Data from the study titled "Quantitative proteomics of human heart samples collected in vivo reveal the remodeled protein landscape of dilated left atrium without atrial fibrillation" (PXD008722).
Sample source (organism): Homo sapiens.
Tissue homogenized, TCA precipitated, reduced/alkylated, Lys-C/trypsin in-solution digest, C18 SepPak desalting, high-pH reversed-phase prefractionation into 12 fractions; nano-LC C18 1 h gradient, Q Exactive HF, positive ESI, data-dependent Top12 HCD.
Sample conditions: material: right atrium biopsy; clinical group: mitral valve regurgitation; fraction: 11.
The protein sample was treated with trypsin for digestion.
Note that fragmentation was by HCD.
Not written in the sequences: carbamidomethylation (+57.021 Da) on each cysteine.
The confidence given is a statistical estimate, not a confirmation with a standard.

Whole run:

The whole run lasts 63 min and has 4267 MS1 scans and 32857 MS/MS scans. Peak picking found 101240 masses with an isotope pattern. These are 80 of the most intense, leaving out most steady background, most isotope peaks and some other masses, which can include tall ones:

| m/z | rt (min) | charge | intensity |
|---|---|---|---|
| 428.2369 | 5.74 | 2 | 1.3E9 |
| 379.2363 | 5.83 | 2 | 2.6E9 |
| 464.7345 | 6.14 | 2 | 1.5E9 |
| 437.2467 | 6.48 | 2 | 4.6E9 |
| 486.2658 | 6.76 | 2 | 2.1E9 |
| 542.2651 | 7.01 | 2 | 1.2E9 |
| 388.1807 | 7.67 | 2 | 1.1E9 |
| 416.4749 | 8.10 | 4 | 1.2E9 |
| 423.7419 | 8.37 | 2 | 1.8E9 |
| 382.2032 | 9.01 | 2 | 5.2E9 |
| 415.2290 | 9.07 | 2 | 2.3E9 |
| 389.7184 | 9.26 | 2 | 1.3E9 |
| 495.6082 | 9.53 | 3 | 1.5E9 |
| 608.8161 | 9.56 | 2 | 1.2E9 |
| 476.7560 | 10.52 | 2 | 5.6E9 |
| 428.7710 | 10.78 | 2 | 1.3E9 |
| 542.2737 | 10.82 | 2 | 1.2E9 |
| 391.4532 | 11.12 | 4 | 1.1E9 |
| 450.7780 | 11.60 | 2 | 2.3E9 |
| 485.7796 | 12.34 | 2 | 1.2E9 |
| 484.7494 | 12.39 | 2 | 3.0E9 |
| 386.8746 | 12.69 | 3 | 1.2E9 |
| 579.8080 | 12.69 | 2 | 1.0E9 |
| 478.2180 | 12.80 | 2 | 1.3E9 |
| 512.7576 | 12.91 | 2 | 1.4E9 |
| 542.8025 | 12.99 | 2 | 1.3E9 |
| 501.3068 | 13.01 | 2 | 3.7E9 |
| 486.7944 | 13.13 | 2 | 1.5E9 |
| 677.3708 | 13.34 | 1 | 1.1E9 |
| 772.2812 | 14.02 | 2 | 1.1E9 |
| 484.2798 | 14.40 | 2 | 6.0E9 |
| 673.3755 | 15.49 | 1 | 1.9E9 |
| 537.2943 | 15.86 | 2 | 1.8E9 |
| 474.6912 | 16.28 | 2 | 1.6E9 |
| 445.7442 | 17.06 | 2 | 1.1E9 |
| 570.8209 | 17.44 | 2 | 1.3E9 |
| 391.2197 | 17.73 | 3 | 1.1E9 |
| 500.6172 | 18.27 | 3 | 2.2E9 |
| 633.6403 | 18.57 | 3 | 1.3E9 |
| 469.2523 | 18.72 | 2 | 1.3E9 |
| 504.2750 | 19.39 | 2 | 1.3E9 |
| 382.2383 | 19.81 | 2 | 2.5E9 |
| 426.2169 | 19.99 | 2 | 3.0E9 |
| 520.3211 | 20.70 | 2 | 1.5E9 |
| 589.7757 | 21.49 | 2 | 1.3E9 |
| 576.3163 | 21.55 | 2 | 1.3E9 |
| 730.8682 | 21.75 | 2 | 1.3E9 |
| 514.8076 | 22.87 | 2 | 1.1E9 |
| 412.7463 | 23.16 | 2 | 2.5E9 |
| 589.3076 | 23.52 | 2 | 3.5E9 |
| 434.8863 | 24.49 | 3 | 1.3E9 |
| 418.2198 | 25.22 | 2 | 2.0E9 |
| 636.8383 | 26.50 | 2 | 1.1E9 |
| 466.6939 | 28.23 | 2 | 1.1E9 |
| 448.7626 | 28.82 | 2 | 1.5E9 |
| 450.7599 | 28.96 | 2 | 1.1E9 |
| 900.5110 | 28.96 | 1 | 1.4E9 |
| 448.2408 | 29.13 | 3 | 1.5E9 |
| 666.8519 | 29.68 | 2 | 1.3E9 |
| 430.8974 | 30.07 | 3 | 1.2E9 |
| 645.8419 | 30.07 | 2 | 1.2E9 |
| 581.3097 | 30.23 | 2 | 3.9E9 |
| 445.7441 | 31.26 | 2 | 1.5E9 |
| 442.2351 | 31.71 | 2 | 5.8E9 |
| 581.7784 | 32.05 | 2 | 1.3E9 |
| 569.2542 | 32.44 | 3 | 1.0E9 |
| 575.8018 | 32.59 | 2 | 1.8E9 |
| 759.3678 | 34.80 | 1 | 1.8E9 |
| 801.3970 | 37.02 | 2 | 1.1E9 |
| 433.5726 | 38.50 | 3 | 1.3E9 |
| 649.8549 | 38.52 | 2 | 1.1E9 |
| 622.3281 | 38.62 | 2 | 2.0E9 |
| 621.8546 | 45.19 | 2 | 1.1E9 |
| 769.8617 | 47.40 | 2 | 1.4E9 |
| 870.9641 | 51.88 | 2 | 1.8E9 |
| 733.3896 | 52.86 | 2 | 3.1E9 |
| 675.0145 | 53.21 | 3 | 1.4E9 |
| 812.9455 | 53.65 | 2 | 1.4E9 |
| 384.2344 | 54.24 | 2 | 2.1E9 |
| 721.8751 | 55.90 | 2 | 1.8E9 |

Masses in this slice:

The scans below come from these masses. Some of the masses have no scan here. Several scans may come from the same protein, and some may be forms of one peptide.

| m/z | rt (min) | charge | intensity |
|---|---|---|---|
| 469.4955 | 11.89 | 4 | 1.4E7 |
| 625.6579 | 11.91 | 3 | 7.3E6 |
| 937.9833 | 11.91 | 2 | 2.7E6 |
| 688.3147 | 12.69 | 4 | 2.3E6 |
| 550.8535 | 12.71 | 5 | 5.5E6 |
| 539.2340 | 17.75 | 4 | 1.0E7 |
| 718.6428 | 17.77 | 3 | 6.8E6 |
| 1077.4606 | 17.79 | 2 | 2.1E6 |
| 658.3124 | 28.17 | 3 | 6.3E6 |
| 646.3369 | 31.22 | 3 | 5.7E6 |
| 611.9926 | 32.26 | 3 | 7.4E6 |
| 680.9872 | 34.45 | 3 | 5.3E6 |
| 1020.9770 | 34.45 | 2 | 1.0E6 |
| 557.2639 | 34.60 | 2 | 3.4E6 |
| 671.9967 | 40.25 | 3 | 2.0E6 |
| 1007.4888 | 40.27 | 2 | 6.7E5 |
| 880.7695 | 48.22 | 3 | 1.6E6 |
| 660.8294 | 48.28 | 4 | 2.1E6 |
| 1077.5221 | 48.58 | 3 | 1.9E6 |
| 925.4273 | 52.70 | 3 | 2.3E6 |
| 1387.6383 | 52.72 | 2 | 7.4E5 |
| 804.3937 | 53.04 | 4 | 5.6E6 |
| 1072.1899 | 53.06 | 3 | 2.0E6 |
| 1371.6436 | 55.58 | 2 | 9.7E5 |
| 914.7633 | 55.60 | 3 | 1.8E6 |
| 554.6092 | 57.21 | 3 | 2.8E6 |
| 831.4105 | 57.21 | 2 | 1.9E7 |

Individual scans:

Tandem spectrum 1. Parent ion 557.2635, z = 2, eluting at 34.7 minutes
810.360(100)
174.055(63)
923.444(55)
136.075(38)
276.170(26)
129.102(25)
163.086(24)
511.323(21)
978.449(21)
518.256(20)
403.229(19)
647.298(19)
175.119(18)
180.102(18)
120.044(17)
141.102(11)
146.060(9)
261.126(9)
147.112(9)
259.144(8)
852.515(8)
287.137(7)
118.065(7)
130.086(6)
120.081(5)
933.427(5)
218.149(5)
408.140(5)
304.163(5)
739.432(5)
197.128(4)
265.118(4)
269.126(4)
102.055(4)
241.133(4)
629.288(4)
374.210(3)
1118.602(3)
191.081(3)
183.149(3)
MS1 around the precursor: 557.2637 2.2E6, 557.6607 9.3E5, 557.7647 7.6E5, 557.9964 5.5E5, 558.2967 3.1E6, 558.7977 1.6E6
Best hit: W[+3.9949]IYEDVER
Chance of being right: 90%
Protein: Calumenin (CALU, O43852)
Explained peaks: 102.055 E immonium, 136.075 Y immonium, 163.086 a1, 175.119 y1, 276.170 a2, 287.137 y2-NH3, 304.163 b2, 403.229 y3, 408.140 int. YED, 518.256 y4, 629.288 y5-H2O, 647.298 y5, 810.360 b6, 923.444 y7

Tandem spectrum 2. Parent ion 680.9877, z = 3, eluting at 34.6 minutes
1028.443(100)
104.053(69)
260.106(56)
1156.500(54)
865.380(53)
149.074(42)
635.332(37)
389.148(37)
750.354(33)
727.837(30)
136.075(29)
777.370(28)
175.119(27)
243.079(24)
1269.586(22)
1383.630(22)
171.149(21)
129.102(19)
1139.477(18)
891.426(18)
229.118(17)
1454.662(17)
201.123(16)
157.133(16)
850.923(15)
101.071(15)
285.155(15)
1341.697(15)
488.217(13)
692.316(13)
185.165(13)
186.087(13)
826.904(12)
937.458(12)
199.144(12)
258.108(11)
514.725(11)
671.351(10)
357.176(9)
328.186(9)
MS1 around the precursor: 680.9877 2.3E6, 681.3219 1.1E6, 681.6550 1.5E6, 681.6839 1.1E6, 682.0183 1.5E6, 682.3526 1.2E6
Best hit: MQEVVANLQYDDGSGMKR
Chance of being right: 99%
Protein: DNA damage-binding protein 1 (DDB1, Q16531)
Explained peaks: 101.071 Q immonium, 104.053 M immonium, 136.075 Y immonium, 171.149 int. VV-CO, 175.119 y1, 186.087 int. AN, 199.144 int. VV, 201.123 int. EV-CO, 229.118 int. EV, 243.079 b2-NH3, 258.108 int. QE, 260.106 b2, 285.155 int. VAN, 328.186 int. EVV, 357.176 int. QEV, 389.148 b3, 488.217 b4, 514.725 y9^2, 635.332 y6, 692.316 y12^2, 727.837 y13^2, 750.354 y7, 777.370 y14^2, 826.904 y15^2, 865.380 y8, 891.426 y16^2, 1028.443 y9, 1139.477 y10-NH3, 1156.500 y10, 1269.586 y11, 1383.630 y12, 1454.662 y13

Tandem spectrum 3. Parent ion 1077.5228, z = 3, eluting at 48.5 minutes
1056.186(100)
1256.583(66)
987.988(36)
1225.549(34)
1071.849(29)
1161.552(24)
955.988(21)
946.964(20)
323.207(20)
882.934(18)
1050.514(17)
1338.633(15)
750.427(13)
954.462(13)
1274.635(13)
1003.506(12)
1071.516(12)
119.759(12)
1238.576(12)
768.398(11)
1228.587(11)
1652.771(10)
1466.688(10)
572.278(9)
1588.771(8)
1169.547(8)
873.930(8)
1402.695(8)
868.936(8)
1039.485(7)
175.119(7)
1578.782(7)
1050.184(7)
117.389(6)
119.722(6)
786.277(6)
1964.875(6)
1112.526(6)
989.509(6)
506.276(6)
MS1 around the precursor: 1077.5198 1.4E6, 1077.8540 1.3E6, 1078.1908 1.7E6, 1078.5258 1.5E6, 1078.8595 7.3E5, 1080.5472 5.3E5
Best hit: SRSPGSPVGEGTGSPPKWQIGEQEFEALM[+15.9949]R
Chance of being right: 90%
Protein: Alpha-adducin (ADD1, P35611)
Explained peaks: 175.119 y1, 323.207 int. PPK, 506.276 y4, 572.278 b6, 750.427 int. PPKWQI, 768.398 b8, 873.930 b18-H2O^2, 882.934 b18^2, 946.964 b19^2, 954.462 b10, 955.988 y16-CH4SO^2, 987.988 y16^2, 1003.506 b20^2, 1039.485 y8, 1056.186 prec-CH4SO^3, 1071.516 prec-H2O^3, 1071.849 prec-NH3^3, 1112.526 b12, 1161.552 y10-CH4SO, 1169.547 b13, 1225.549 y10, 1228.587 a14, 1238.576 b14-H2O, 1256.583 b14, 1274.635 y11-CH4SO, 1338.633 y11, 1402.695 y12-CH4SO, 1466.688 y12, 1578.782 b17, 1588.771 y13-CH4SO, 1652.771 y13

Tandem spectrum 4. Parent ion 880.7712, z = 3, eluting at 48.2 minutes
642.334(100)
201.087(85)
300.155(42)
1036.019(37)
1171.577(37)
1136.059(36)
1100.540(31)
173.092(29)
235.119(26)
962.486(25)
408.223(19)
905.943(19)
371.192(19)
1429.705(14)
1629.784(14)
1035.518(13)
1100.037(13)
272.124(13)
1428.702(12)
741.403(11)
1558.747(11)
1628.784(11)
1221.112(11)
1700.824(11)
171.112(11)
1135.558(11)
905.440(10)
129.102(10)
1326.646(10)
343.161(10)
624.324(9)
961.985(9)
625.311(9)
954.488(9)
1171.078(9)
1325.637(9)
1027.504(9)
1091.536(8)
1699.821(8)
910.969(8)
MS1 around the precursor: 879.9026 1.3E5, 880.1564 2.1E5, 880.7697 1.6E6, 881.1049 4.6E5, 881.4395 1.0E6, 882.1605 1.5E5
Best hit: AEVAAEFLNDRVPNCNVVPHFNK
Chance of being right: 99%
Protein: NEDD8-activating enzyme E1 catalytic subunit (UBA3, Q8TBC4)
Explained peaks: 129.102 y1-H2O, 171.112 int. VA, 173.092 a2, 201.087 b2, 235.119 int. PH, 272.124 int. AAE, 300.155 b3, 343.161 int. LND, 371.192 b4, 408.223 y3, 625.311 y5-NH3, 642.334 y5, 741.403 y6, 905.440 y15^2, 905.943 y15^2 iso1, 961.985 y16^2, 1035.518 y17^2, 1091.536 y18-NH3^2, 1100.037 y18^2, 1100.540 y18^2 iso1, 1135.558 y19^2, 1171.078 y20^2, 1325.637 y11, 1326.646 y11 iso1

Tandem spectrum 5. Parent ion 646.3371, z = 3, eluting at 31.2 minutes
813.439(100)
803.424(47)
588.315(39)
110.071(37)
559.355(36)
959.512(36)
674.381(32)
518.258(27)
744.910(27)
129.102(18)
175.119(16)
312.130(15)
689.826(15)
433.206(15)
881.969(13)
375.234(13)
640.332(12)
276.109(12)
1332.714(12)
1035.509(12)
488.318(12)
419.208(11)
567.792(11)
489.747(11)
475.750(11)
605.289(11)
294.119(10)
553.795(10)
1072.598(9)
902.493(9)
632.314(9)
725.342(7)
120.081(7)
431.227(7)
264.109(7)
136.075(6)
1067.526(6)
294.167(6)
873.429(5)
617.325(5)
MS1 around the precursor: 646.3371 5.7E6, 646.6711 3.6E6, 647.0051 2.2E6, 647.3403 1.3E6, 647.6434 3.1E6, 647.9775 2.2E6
Best hit: SSHHRPYLGVEDALSIR
Chance of being right: 99%
Protein: Leucine-rich repeat flightless-interacting protein 2 (LRRFIP2, Q9Y608)
Explained peaks: 110.071 H immonium, 136.075 Y immonium, 175.119 y1, 294.119 b3-H2O, 294.167 int. HR, 312.130 b3, 375.234 y3, 431.227 int. HHR, 433.206 b7^2, 488.318 y4, 489.747 b8^2, 518.258 b9^2, 559.355 y5, 567.792 b10^2, 588.315 y15^3, 605.289 b5, 617.325 y16^3, 632.314 b11^2, 640.332 prec-H2O^3, 674.381 y6, 689.826 b12^2, 725.342 b13^2, 744.910 y13^2, 803.424 y7, 813.439 y14^2, 873.429 b16-NH3^2, 881.969 y15^2, 902.493 y8, 959.512 y9, 1035.509 b9, 1072.598 y10, 1332.714 y12

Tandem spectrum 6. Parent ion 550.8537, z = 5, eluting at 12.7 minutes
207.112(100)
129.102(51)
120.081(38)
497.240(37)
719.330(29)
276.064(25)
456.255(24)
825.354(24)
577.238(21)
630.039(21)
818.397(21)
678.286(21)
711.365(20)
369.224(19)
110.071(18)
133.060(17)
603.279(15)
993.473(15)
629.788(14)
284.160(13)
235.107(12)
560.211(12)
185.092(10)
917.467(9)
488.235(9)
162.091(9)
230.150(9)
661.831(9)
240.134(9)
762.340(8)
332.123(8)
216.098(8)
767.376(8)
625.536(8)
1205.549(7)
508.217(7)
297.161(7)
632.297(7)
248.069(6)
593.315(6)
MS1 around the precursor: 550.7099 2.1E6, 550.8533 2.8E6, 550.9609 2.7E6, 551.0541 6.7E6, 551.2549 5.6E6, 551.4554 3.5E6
Best hit: SFSQQHSETQGAEKPDPESSHSPPR
Chance of being right: 90%
Protein: Ubiquinone biosynthesis protein COQ9, mitochondrial (COQ9, O75208)
Explained peaks: 110.071 H immonium, 120.081 F immonium, 185.092 int. SP, 207.112 a2, 216.098 int. SQ, 235.107 b2, 297.161 y5^2, 369.224 y3, 456.255 y4, 488.235 y13^3, 497.240 y9^2, 593.315 y5, 603.279 y11^2, 767.376 y7, 993.473 y9, 1205.549 y11

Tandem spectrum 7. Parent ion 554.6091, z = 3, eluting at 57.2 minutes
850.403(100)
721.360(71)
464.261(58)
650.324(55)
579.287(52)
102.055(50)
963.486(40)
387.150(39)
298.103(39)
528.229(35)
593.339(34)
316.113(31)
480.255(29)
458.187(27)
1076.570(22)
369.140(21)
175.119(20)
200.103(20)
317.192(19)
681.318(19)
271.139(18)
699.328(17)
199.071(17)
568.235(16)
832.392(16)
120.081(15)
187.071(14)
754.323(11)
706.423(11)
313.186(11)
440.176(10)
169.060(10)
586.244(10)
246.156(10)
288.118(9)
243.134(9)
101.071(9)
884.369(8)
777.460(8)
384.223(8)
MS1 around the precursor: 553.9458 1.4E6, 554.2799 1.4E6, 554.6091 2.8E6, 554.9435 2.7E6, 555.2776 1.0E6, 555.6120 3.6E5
Best hit: [+42.0106]-GSEAAQLLEAADFAAR
Chance of being right: 99%
Protein: Guanosine-3',5'-bis(diphosphate) 3'-pyrophosphohydrolase MESH1 (HDDC3, Q8N4P3)
Explained peaks: 101.071 Q immonium, 102.055 E immonium, 120.081 F immonium, 169.060 b2-H2O, 175.119 y1, 187.071 b2, 200.103 int. AQ, 243.134 int. LE, 246.156 y2, 271.139 int. AAQ, 288.118 a3, 298.103 b3-H2O, 313.186 int. AQL, 316.113 b3, 317.192 y3, 369.140 b4-H2O, 384.223 int. AAQL, 387.150 b4, 440.176 b5-H2O, 458.187 b5, 464.261 y4, 568.235 b6-H2O, 579.287 y5, 586.244 b6, 650.324 y6, 681.318 b7-H2O, 699.328 b7, 721.360 y7, 832.392 y8-H2O, 850.403 y8, 963.486 y9, 1076.570 y10

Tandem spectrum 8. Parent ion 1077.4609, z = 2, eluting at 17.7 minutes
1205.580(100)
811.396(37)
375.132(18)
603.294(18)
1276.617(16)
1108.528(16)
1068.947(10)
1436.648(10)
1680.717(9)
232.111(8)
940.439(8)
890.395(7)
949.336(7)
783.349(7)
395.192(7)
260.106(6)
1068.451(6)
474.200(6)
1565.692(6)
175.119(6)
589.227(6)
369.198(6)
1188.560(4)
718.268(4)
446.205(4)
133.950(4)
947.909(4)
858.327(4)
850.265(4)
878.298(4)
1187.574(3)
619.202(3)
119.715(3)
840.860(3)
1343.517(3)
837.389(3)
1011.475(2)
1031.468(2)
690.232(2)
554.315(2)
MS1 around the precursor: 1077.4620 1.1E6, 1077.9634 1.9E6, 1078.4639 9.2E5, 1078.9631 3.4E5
Best hit: CVDVDECAPPAEPCGKGHR
Chance of being right: 99%
Protein: Fibulin-1 (FBLN1, P23142)
Explained peaks: 175.119 y1, 232.111 a2, 260.106 b2, 369.198 y3, 375.132 b3, 395.192 int. PPAE, 446.205 a4, 474.200 b4, 554.315 y5, 589.227 b5, 603.294 y11^2, 718.268 b6, 783.349 y14^2, 811.396 y7, 840.860 y15^2, 878.298 b7, 890.395 y16^2, 940.439 y8, 947.909 y17^2, 949.336 b8, 1011.475 y9, 1068.451 prec-H2O^2, 1068.947 prec-NH3^2, 1108.528 y10, 1187.574 y11-H2O, 1188.560 y11-NH3, 1205.580 y11, 1276.617 y12, 1343.517 b12, 1436.648 y13, 1565.692 y14, 1680.717 y15

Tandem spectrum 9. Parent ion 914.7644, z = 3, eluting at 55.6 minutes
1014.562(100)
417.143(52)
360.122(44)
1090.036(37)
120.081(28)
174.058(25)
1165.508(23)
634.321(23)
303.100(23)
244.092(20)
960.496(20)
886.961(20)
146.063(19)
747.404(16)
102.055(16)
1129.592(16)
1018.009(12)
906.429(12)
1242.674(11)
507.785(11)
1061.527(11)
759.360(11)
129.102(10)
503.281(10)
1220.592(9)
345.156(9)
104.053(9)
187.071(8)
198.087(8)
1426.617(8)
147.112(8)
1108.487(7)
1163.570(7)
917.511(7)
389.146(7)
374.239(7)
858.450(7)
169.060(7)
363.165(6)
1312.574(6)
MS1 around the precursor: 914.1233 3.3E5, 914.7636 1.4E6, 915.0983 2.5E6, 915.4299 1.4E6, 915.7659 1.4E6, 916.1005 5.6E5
Best hit: [+42.0106]-MEGGFGSDFGGSGSGKLDPGLIMEQVK
Chance of being right: 99%
Protein: Mitochondrial import inner membrane translocase subunit Tim13 (TIMM13, Q9Y5L4)
Explained peaks: 102.055 E immonium, 104.053 M immonium, 120.081 F immonium, 129.102 y1-H2O, 146.063 a1, 147.112 y1, 169.060 int. EG-H2O, 174.058 b1, 187.071 int. EG, 244.092 int. EGG, 303.100 b2, 360.122 b3, 374.239 y3, 389.146 a4, 417.143 b4, 503.281 y4, 507.785 y9^2, 634.321 y5, 747.404 y6, 858.450 y17^2, 886.961 y18^2, 917.511 y8, 960.496 y19^2, 1014.562 y9, 1018.009 y20^2, 1061.527 y21^2, 1090.036 y22^2, 1129.592 y10, 1163.570 y23^2, 1220.592 y25^2, 1242.674 y11

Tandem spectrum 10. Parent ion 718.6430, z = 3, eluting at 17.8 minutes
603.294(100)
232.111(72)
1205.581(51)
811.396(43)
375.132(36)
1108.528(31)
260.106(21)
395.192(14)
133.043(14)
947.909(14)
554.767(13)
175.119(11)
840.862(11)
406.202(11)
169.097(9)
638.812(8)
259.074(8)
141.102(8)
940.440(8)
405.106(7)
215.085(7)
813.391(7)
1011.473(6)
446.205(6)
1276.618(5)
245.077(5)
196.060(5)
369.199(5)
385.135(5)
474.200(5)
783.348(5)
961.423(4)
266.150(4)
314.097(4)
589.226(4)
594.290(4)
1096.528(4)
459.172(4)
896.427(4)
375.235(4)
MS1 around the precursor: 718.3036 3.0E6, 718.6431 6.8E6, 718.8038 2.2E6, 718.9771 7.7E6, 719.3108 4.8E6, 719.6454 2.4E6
The same neutral mass as scan 8, in a different charge state and at about the same time. The peaks in common include scan 8's y9, y10, y11, y11^2, y12, y14^2, y15^2 and y17^2.
Best hit: CVDVDECAPPAEPCGKGHR
Chance of being right: 99%
Protein: Fibulin-1 (FBLN1, P23142)
Explained peaks: 133.043 a1, 141.102 int. AP-CO, 169.097 int. AP, 175.119 y1, 232.111 a2, 245.077 int. DE, 260.106 b2, 266.150 int. APP, 369.199 y3, 375.132 b3, 395.192 int. PPAE, 405.106 int. DEC, 406.202 y7^2, 446.205 a4, 459.172 int. DVDE, 474.200 b4, 554.767 y10^2, 589.226 b5, 594.290 y11-H2O^2, 603.294 y11^2, 638.812 y12^2, 783.348 y14^2, 811.396 y7, 840.862 y15^2, 940.440 y8, 947.909 y17^2, 1011.473 y9, 1108.528 y10, 1205.581 y11, 1276.618 y12

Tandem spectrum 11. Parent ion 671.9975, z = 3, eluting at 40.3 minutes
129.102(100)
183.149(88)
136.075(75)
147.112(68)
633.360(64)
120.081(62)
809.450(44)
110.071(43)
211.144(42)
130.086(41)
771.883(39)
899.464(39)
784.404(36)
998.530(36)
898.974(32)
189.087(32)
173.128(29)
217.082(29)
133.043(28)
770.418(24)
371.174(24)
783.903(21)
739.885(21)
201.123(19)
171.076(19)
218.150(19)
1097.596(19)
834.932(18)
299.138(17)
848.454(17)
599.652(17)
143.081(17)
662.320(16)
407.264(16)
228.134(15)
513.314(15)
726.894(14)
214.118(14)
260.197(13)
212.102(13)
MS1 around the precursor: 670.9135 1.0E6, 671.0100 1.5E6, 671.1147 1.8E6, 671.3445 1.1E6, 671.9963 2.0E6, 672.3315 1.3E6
Best hit: PLCTPNSM[+15.9949]VVEHPEFLK
Chance of being right: 99%
Protein: a variant or close relative of Gelsolin (GSN, P06396)
Explained peaks: 110.071 H immonium, 120.081 F immonium, 129.102 y1-H2O, 130.086 y1-NH3, 133.043 C(cam) immonium, 147.112 y1, 183.149 a2, 211.144 b2, 212.102 int. PN, 260.197 y2, 371.174 b3, 407.264 y3, 633.360 y5, 739.885 y13-CH4SO^2, 770.418 y6, 771.883 y13^2, 899.464 y7, 998.530 y8, 1097.596 y9

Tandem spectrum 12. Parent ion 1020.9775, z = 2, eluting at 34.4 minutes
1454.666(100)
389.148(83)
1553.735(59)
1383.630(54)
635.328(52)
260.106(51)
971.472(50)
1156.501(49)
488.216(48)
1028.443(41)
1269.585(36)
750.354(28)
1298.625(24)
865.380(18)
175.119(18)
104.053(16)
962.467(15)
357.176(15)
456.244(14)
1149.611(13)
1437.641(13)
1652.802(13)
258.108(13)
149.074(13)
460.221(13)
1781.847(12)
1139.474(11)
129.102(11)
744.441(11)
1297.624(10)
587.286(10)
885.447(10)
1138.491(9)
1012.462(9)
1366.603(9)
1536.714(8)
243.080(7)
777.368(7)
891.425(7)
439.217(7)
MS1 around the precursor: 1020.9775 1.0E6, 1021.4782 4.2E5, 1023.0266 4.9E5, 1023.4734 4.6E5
The same neutral mass as scan 2, at another charge and at about the same time. Shared peaks include that scan's y8, y9, y10, y11, y12, y13, y14^2 and y16^2.
Best hit: MQEVVANLQYDDGSGMKR
Chance of being right: 99%
Protein: DNA damage-binding protein 1 (DDB1, Q16531)
Explained peaks: 104.053 M immonium, 175.119 y1, 243.080 b2-NH3, 258.108 int. QE, 260.106 b2, 357.176 int. QEV, 389.148 b3, 456.244 int. QEVV, 460.221 a4, 488.216 b4, 587.286 b5, 635.328 y6, 750.354 y7, 777.368 y14^2, 865.380 y8, 885.447 b8, 891.425 y16^2, 1012.462 prec-NH3^2, 1028.443 y9, 1138.491 y10-H2O, 1139.474 y10-NH3, 1156.501 y10, 1269.585 y11, 1366.603 y12-NH3, 1383.630 y12, 1437.641 y13-NH3, 1454.666 y13, 1536.714 y14-NH3, 1553.735 y14, 1652.802 y15, 1781.847 y16

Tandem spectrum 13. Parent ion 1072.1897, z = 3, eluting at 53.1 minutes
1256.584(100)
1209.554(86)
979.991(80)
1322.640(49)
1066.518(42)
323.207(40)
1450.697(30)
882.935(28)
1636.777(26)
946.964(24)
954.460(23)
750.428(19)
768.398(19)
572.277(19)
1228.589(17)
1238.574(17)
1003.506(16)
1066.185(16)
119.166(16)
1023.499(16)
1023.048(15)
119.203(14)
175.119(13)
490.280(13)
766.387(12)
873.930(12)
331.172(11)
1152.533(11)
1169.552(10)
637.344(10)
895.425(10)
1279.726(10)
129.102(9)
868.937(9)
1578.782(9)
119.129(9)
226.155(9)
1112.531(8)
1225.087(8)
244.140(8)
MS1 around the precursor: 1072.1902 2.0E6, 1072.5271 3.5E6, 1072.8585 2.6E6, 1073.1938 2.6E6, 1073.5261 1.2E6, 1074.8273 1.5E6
Compared with scan 3, the neutral mass is about 16.00 Da lighter. Shared peaks include scan 3's b12, b13, b14, b17, b18^2, b19^2, b20^2 and y1. Shifted by that mass: that scan's y4 to 490.280, y8 to 1023.499, y10 to 1209.554, y11 to 1322.640, y13 to 1636.777.
Best hit: SRSPGSPVGEGTGSPPKWQIGEQEFEALMR
Chance of being right: 99%
Protein: Alpha-adducin (ADD1, P35611)
Explained peaks: 175.119 y1, 226.155 int. PK, 244.140 b2, 323.207 int. PPK, 331.172 b3, 490.280 y4, 572.277 b6, 637.344 int. PPKWQ, 750.428 int. PPKWQI, 766.387 y6, 768.398 b8, 873.930 b18-H2O^2, 882.935 b18^2, 895.425 y7, 946.964 b19^2, 954.460 b10, 979.991 y16^2, 1003.506 b20^2, 1023.499 y8, 1066.185 prec-H2O^3, 1066.518 prec-NH3^3, 1112.531 b12, 1152.533 y9, 1169.552 b13, 1209.554 y10, 1225.087 b24^2, 1228.589 a14, 1238.574 b14-H2O, 1256.584 b14, 1322.640 y11, 1450.697 b16, 1578.782 b17, 1636.777 y13

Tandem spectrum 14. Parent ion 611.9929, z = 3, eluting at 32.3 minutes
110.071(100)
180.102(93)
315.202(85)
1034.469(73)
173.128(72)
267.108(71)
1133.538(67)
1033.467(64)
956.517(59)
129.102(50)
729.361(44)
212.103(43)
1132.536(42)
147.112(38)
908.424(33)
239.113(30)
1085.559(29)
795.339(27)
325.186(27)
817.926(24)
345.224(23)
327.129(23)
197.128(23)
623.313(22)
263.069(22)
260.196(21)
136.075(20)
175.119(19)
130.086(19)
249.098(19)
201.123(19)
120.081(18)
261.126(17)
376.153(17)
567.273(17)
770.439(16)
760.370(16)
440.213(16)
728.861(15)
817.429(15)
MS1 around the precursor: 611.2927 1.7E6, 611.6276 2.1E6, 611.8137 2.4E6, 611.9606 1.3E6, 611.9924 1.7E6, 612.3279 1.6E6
Best hit: TVNQLAHALHMDKDLK
Chance of being right: 60%
Protein: Mitofusin-1 (MFN1, Q8IWA4), if the peptide is right
Explained peaks: 110.071 H immonium, 129.102 y1-H2O, 130.086 y1-NH3, 147.112 y1, 173.128 a2, 201.123 b2, 260.196 y2, 817.429 y14^2, 817.926 y14^2 iso1
Likely also present: IM[+15.9949]DPNIVGSEHYDVAR, 3+, precursor 611.29. Ions: 175.119 y1, 261.126 b2, 345.224 y3, 376.153 b3, 623.313 y5, 760.370 y6, 1033.467 y9, 1132.536 y10

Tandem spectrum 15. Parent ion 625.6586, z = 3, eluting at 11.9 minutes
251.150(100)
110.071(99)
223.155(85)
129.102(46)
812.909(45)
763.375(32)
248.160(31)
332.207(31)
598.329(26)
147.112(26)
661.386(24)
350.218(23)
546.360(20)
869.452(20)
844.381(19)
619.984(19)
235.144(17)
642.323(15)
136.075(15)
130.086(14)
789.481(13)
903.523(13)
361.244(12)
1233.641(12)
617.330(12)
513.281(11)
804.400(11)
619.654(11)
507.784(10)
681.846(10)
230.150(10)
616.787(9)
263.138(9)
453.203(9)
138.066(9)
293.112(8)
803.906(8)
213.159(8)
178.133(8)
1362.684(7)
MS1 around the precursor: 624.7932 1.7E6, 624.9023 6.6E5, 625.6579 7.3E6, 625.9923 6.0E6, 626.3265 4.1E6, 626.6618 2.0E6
Best hit: HLVYESDQNKDGKLTK
Chance of being right: 99%
Protein: Calumenin (CALU, O43852)
Explained peaks: 110.071 H immonium, 129.102 y1-H2O, 130.086 y1-NH3, 136.075 Y immonium, 147.112 y1, 213.159 int. LV, 223.155 a2, 230.150 y2-H2O, 235.144 int. VY-CO, 248.160 y2, 251.150 b2, 263.138 int. VY, 293.112 int. YE, 332.207 b3-H2O, 350.218 b3, 361.244 y3, 507.784 y9-NH3^2, 513.281 b4, 546.360 y5, 617.330 y11^2, 619.654 prec-H2O^3, 619.984 prec-NH3^3, 642.323 b5, 661.386 y6, 681.846 y12^2, 763.375 y13^2, 789.481 y7, 803.906 y14-H2O^2, 804.400 y14-NH3^2, 812.909 y14^2, 844.381 b7, 869.452 y15^2, 903.523 y8, 1233.641 y11, 1362.684 y12

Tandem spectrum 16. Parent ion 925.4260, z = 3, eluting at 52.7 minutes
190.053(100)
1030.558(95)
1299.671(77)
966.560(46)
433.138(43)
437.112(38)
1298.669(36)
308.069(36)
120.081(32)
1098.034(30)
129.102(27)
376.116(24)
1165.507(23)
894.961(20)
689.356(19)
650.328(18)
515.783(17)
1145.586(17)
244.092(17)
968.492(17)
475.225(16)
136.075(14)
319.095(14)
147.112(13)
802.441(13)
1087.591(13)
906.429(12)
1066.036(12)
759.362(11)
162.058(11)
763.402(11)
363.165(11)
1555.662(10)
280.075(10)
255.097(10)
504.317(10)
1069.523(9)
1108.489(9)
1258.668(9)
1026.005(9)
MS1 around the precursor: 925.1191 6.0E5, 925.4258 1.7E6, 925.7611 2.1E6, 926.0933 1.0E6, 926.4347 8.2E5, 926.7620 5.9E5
Best hit: [+42.0106]-M[+15.9949]EGGFGSDFGGSGSGKLDPGLIM[+15.9949]EQVK
Chance of being right: 99%
Protein: Mitochondrial import inner membrane translocase subunit Tim13 (TIMM13, Q9Y5L4)
Explained peaks: 120.081 F immonium, 129.102 y1-H2O, 147.112 y1, 162.058 a1, 190.053 b1, 244.092 int. EGG, 255.097 b2-CH4SO, 319.095 b2, 376.116 b3, 433.138 b4, 515.783 y9^2, 763.402 y6, 894.961 y18^2, 966.560 y9-CH4SO, 968.492 y19^2, 1026.005 y20^2, 1030.558 y9, 1066.036 y22-CH4SO^2, 1069.523 y21^2, 1098.034 y22^2, 1145.586 y10, 1258.668 y11

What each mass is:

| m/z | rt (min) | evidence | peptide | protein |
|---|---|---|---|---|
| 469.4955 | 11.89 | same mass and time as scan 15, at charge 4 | HLVYESDQNKDGKLTK | CALU |
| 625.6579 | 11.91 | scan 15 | HLVYESDQNKDGKLTK | CALU |
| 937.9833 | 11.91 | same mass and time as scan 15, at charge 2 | HLVYESDQNKDGKLTK | CALU |
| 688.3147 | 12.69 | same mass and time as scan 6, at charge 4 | SFSQQHSETQGAEKPDPESSHSPPR | COQ9 |
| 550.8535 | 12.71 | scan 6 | SFSQQHSETQGAEKPDPESSHSPPR | COQ9 |
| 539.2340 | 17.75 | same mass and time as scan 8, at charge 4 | CVDVDECAPPAEPCGKGHR | FBLN1 |
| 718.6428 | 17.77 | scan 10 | CVDVDECAPPAEPCGKGHR | FBLN1 |
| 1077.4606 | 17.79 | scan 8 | CVDVDECAPPAEPCGKGHR | FBLN1 |
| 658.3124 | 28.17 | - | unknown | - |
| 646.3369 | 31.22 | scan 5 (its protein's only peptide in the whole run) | SSHHRPYLGVEDALSIR | LRRFIP2 (rests on one peptide) |
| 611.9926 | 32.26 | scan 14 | TVNQLAHALHMDKDLK (uncertain) | MFN1, if the peptide is right |
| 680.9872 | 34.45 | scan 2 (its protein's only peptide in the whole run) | MQEVVANLQYDDGSGMKR | DDB1 (rests on one peptide) |
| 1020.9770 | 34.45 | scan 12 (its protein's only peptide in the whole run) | MQEVVANLQYDDGSGMKR | DDB1 (rests on one peptide) |
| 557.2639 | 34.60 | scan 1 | W[+3.9949]IYEDVER | CALU |
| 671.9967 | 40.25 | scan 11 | PLCTPNSM[+15.9949]VVEHPEFLK | a variant or close relative of GSN |
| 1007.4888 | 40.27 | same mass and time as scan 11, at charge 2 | PLCTPNSM[+15.9949]VVEHPEFLK | a variant or close relative of GSN |
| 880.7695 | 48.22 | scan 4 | AEVAAEFLNDRVPNCNVVPHFNK | UBA3 |
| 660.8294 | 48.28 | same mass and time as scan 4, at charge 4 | AEVAAEFLNDRVPNCNVVPHFNK | UBA3 |
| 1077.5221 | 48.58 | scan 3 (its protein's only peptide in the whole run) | SRSPGSPVGEGTGSPPKWQIGEQEFEALM[+15.9949]R | ADD1 (rests on one peptide) |
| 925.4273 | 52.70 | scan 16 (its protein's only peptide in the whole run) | [+42.0106]-M[+15.9949]EGGFGSDFGGSGSGKLDPGLIM[+15.9949]EQVK | TIMM13 (rests on one peptide) |
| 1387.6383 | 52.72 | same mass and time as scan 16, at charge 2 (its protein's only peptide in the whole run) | [+42.0106]-M[+15.9949]EGGFGSDFGGSGSGKLDPGLIM[+15.9949]EQVK | TIMM13 (rests on one peptide) |
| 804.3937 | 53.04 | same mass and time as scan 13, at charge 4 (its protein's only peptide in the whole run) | SRSPGSPVGEGTGSPPKWQIGEQEFEALMR | ADD1 (rests on one peptide) |
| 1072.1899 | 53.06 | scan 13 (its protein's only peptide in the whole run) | SRSPGSPVGEGTGSPPKWQIGEQEFEALMR | ADD1 (rests on one peptide) |
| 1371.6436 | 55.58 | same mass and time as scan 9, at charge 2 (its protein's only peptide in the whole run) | [+42.0106]-MEGGFGSDFGGSGSGKLDPGLIMEQVK | TIMM13 (rests on one peptide) |
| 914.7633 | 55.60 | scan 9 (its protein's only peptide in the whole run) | [+42.0106]-MEGGFGSDFGGSGSGKLDPGLIMEQVK | TIMM13 (rests on one peptide) |
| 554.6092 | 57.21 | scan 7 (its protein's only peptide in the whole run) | [+42.0106]-GSEAAQLLEAADFAAR | HDDC3 (rests on one peptide) |
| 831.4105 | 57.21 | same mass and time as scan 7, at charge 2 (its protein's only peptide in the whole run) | [+42.0106]-GSEAAQLLEAADFAAR | HDDC3 (rests on one peptide) |

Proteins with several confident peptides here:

- Scans 1 and 15: 2 peptides of Calumenin (CALU, O43852). These scans cover residues 104-111 and 272-287 of its 315 residues.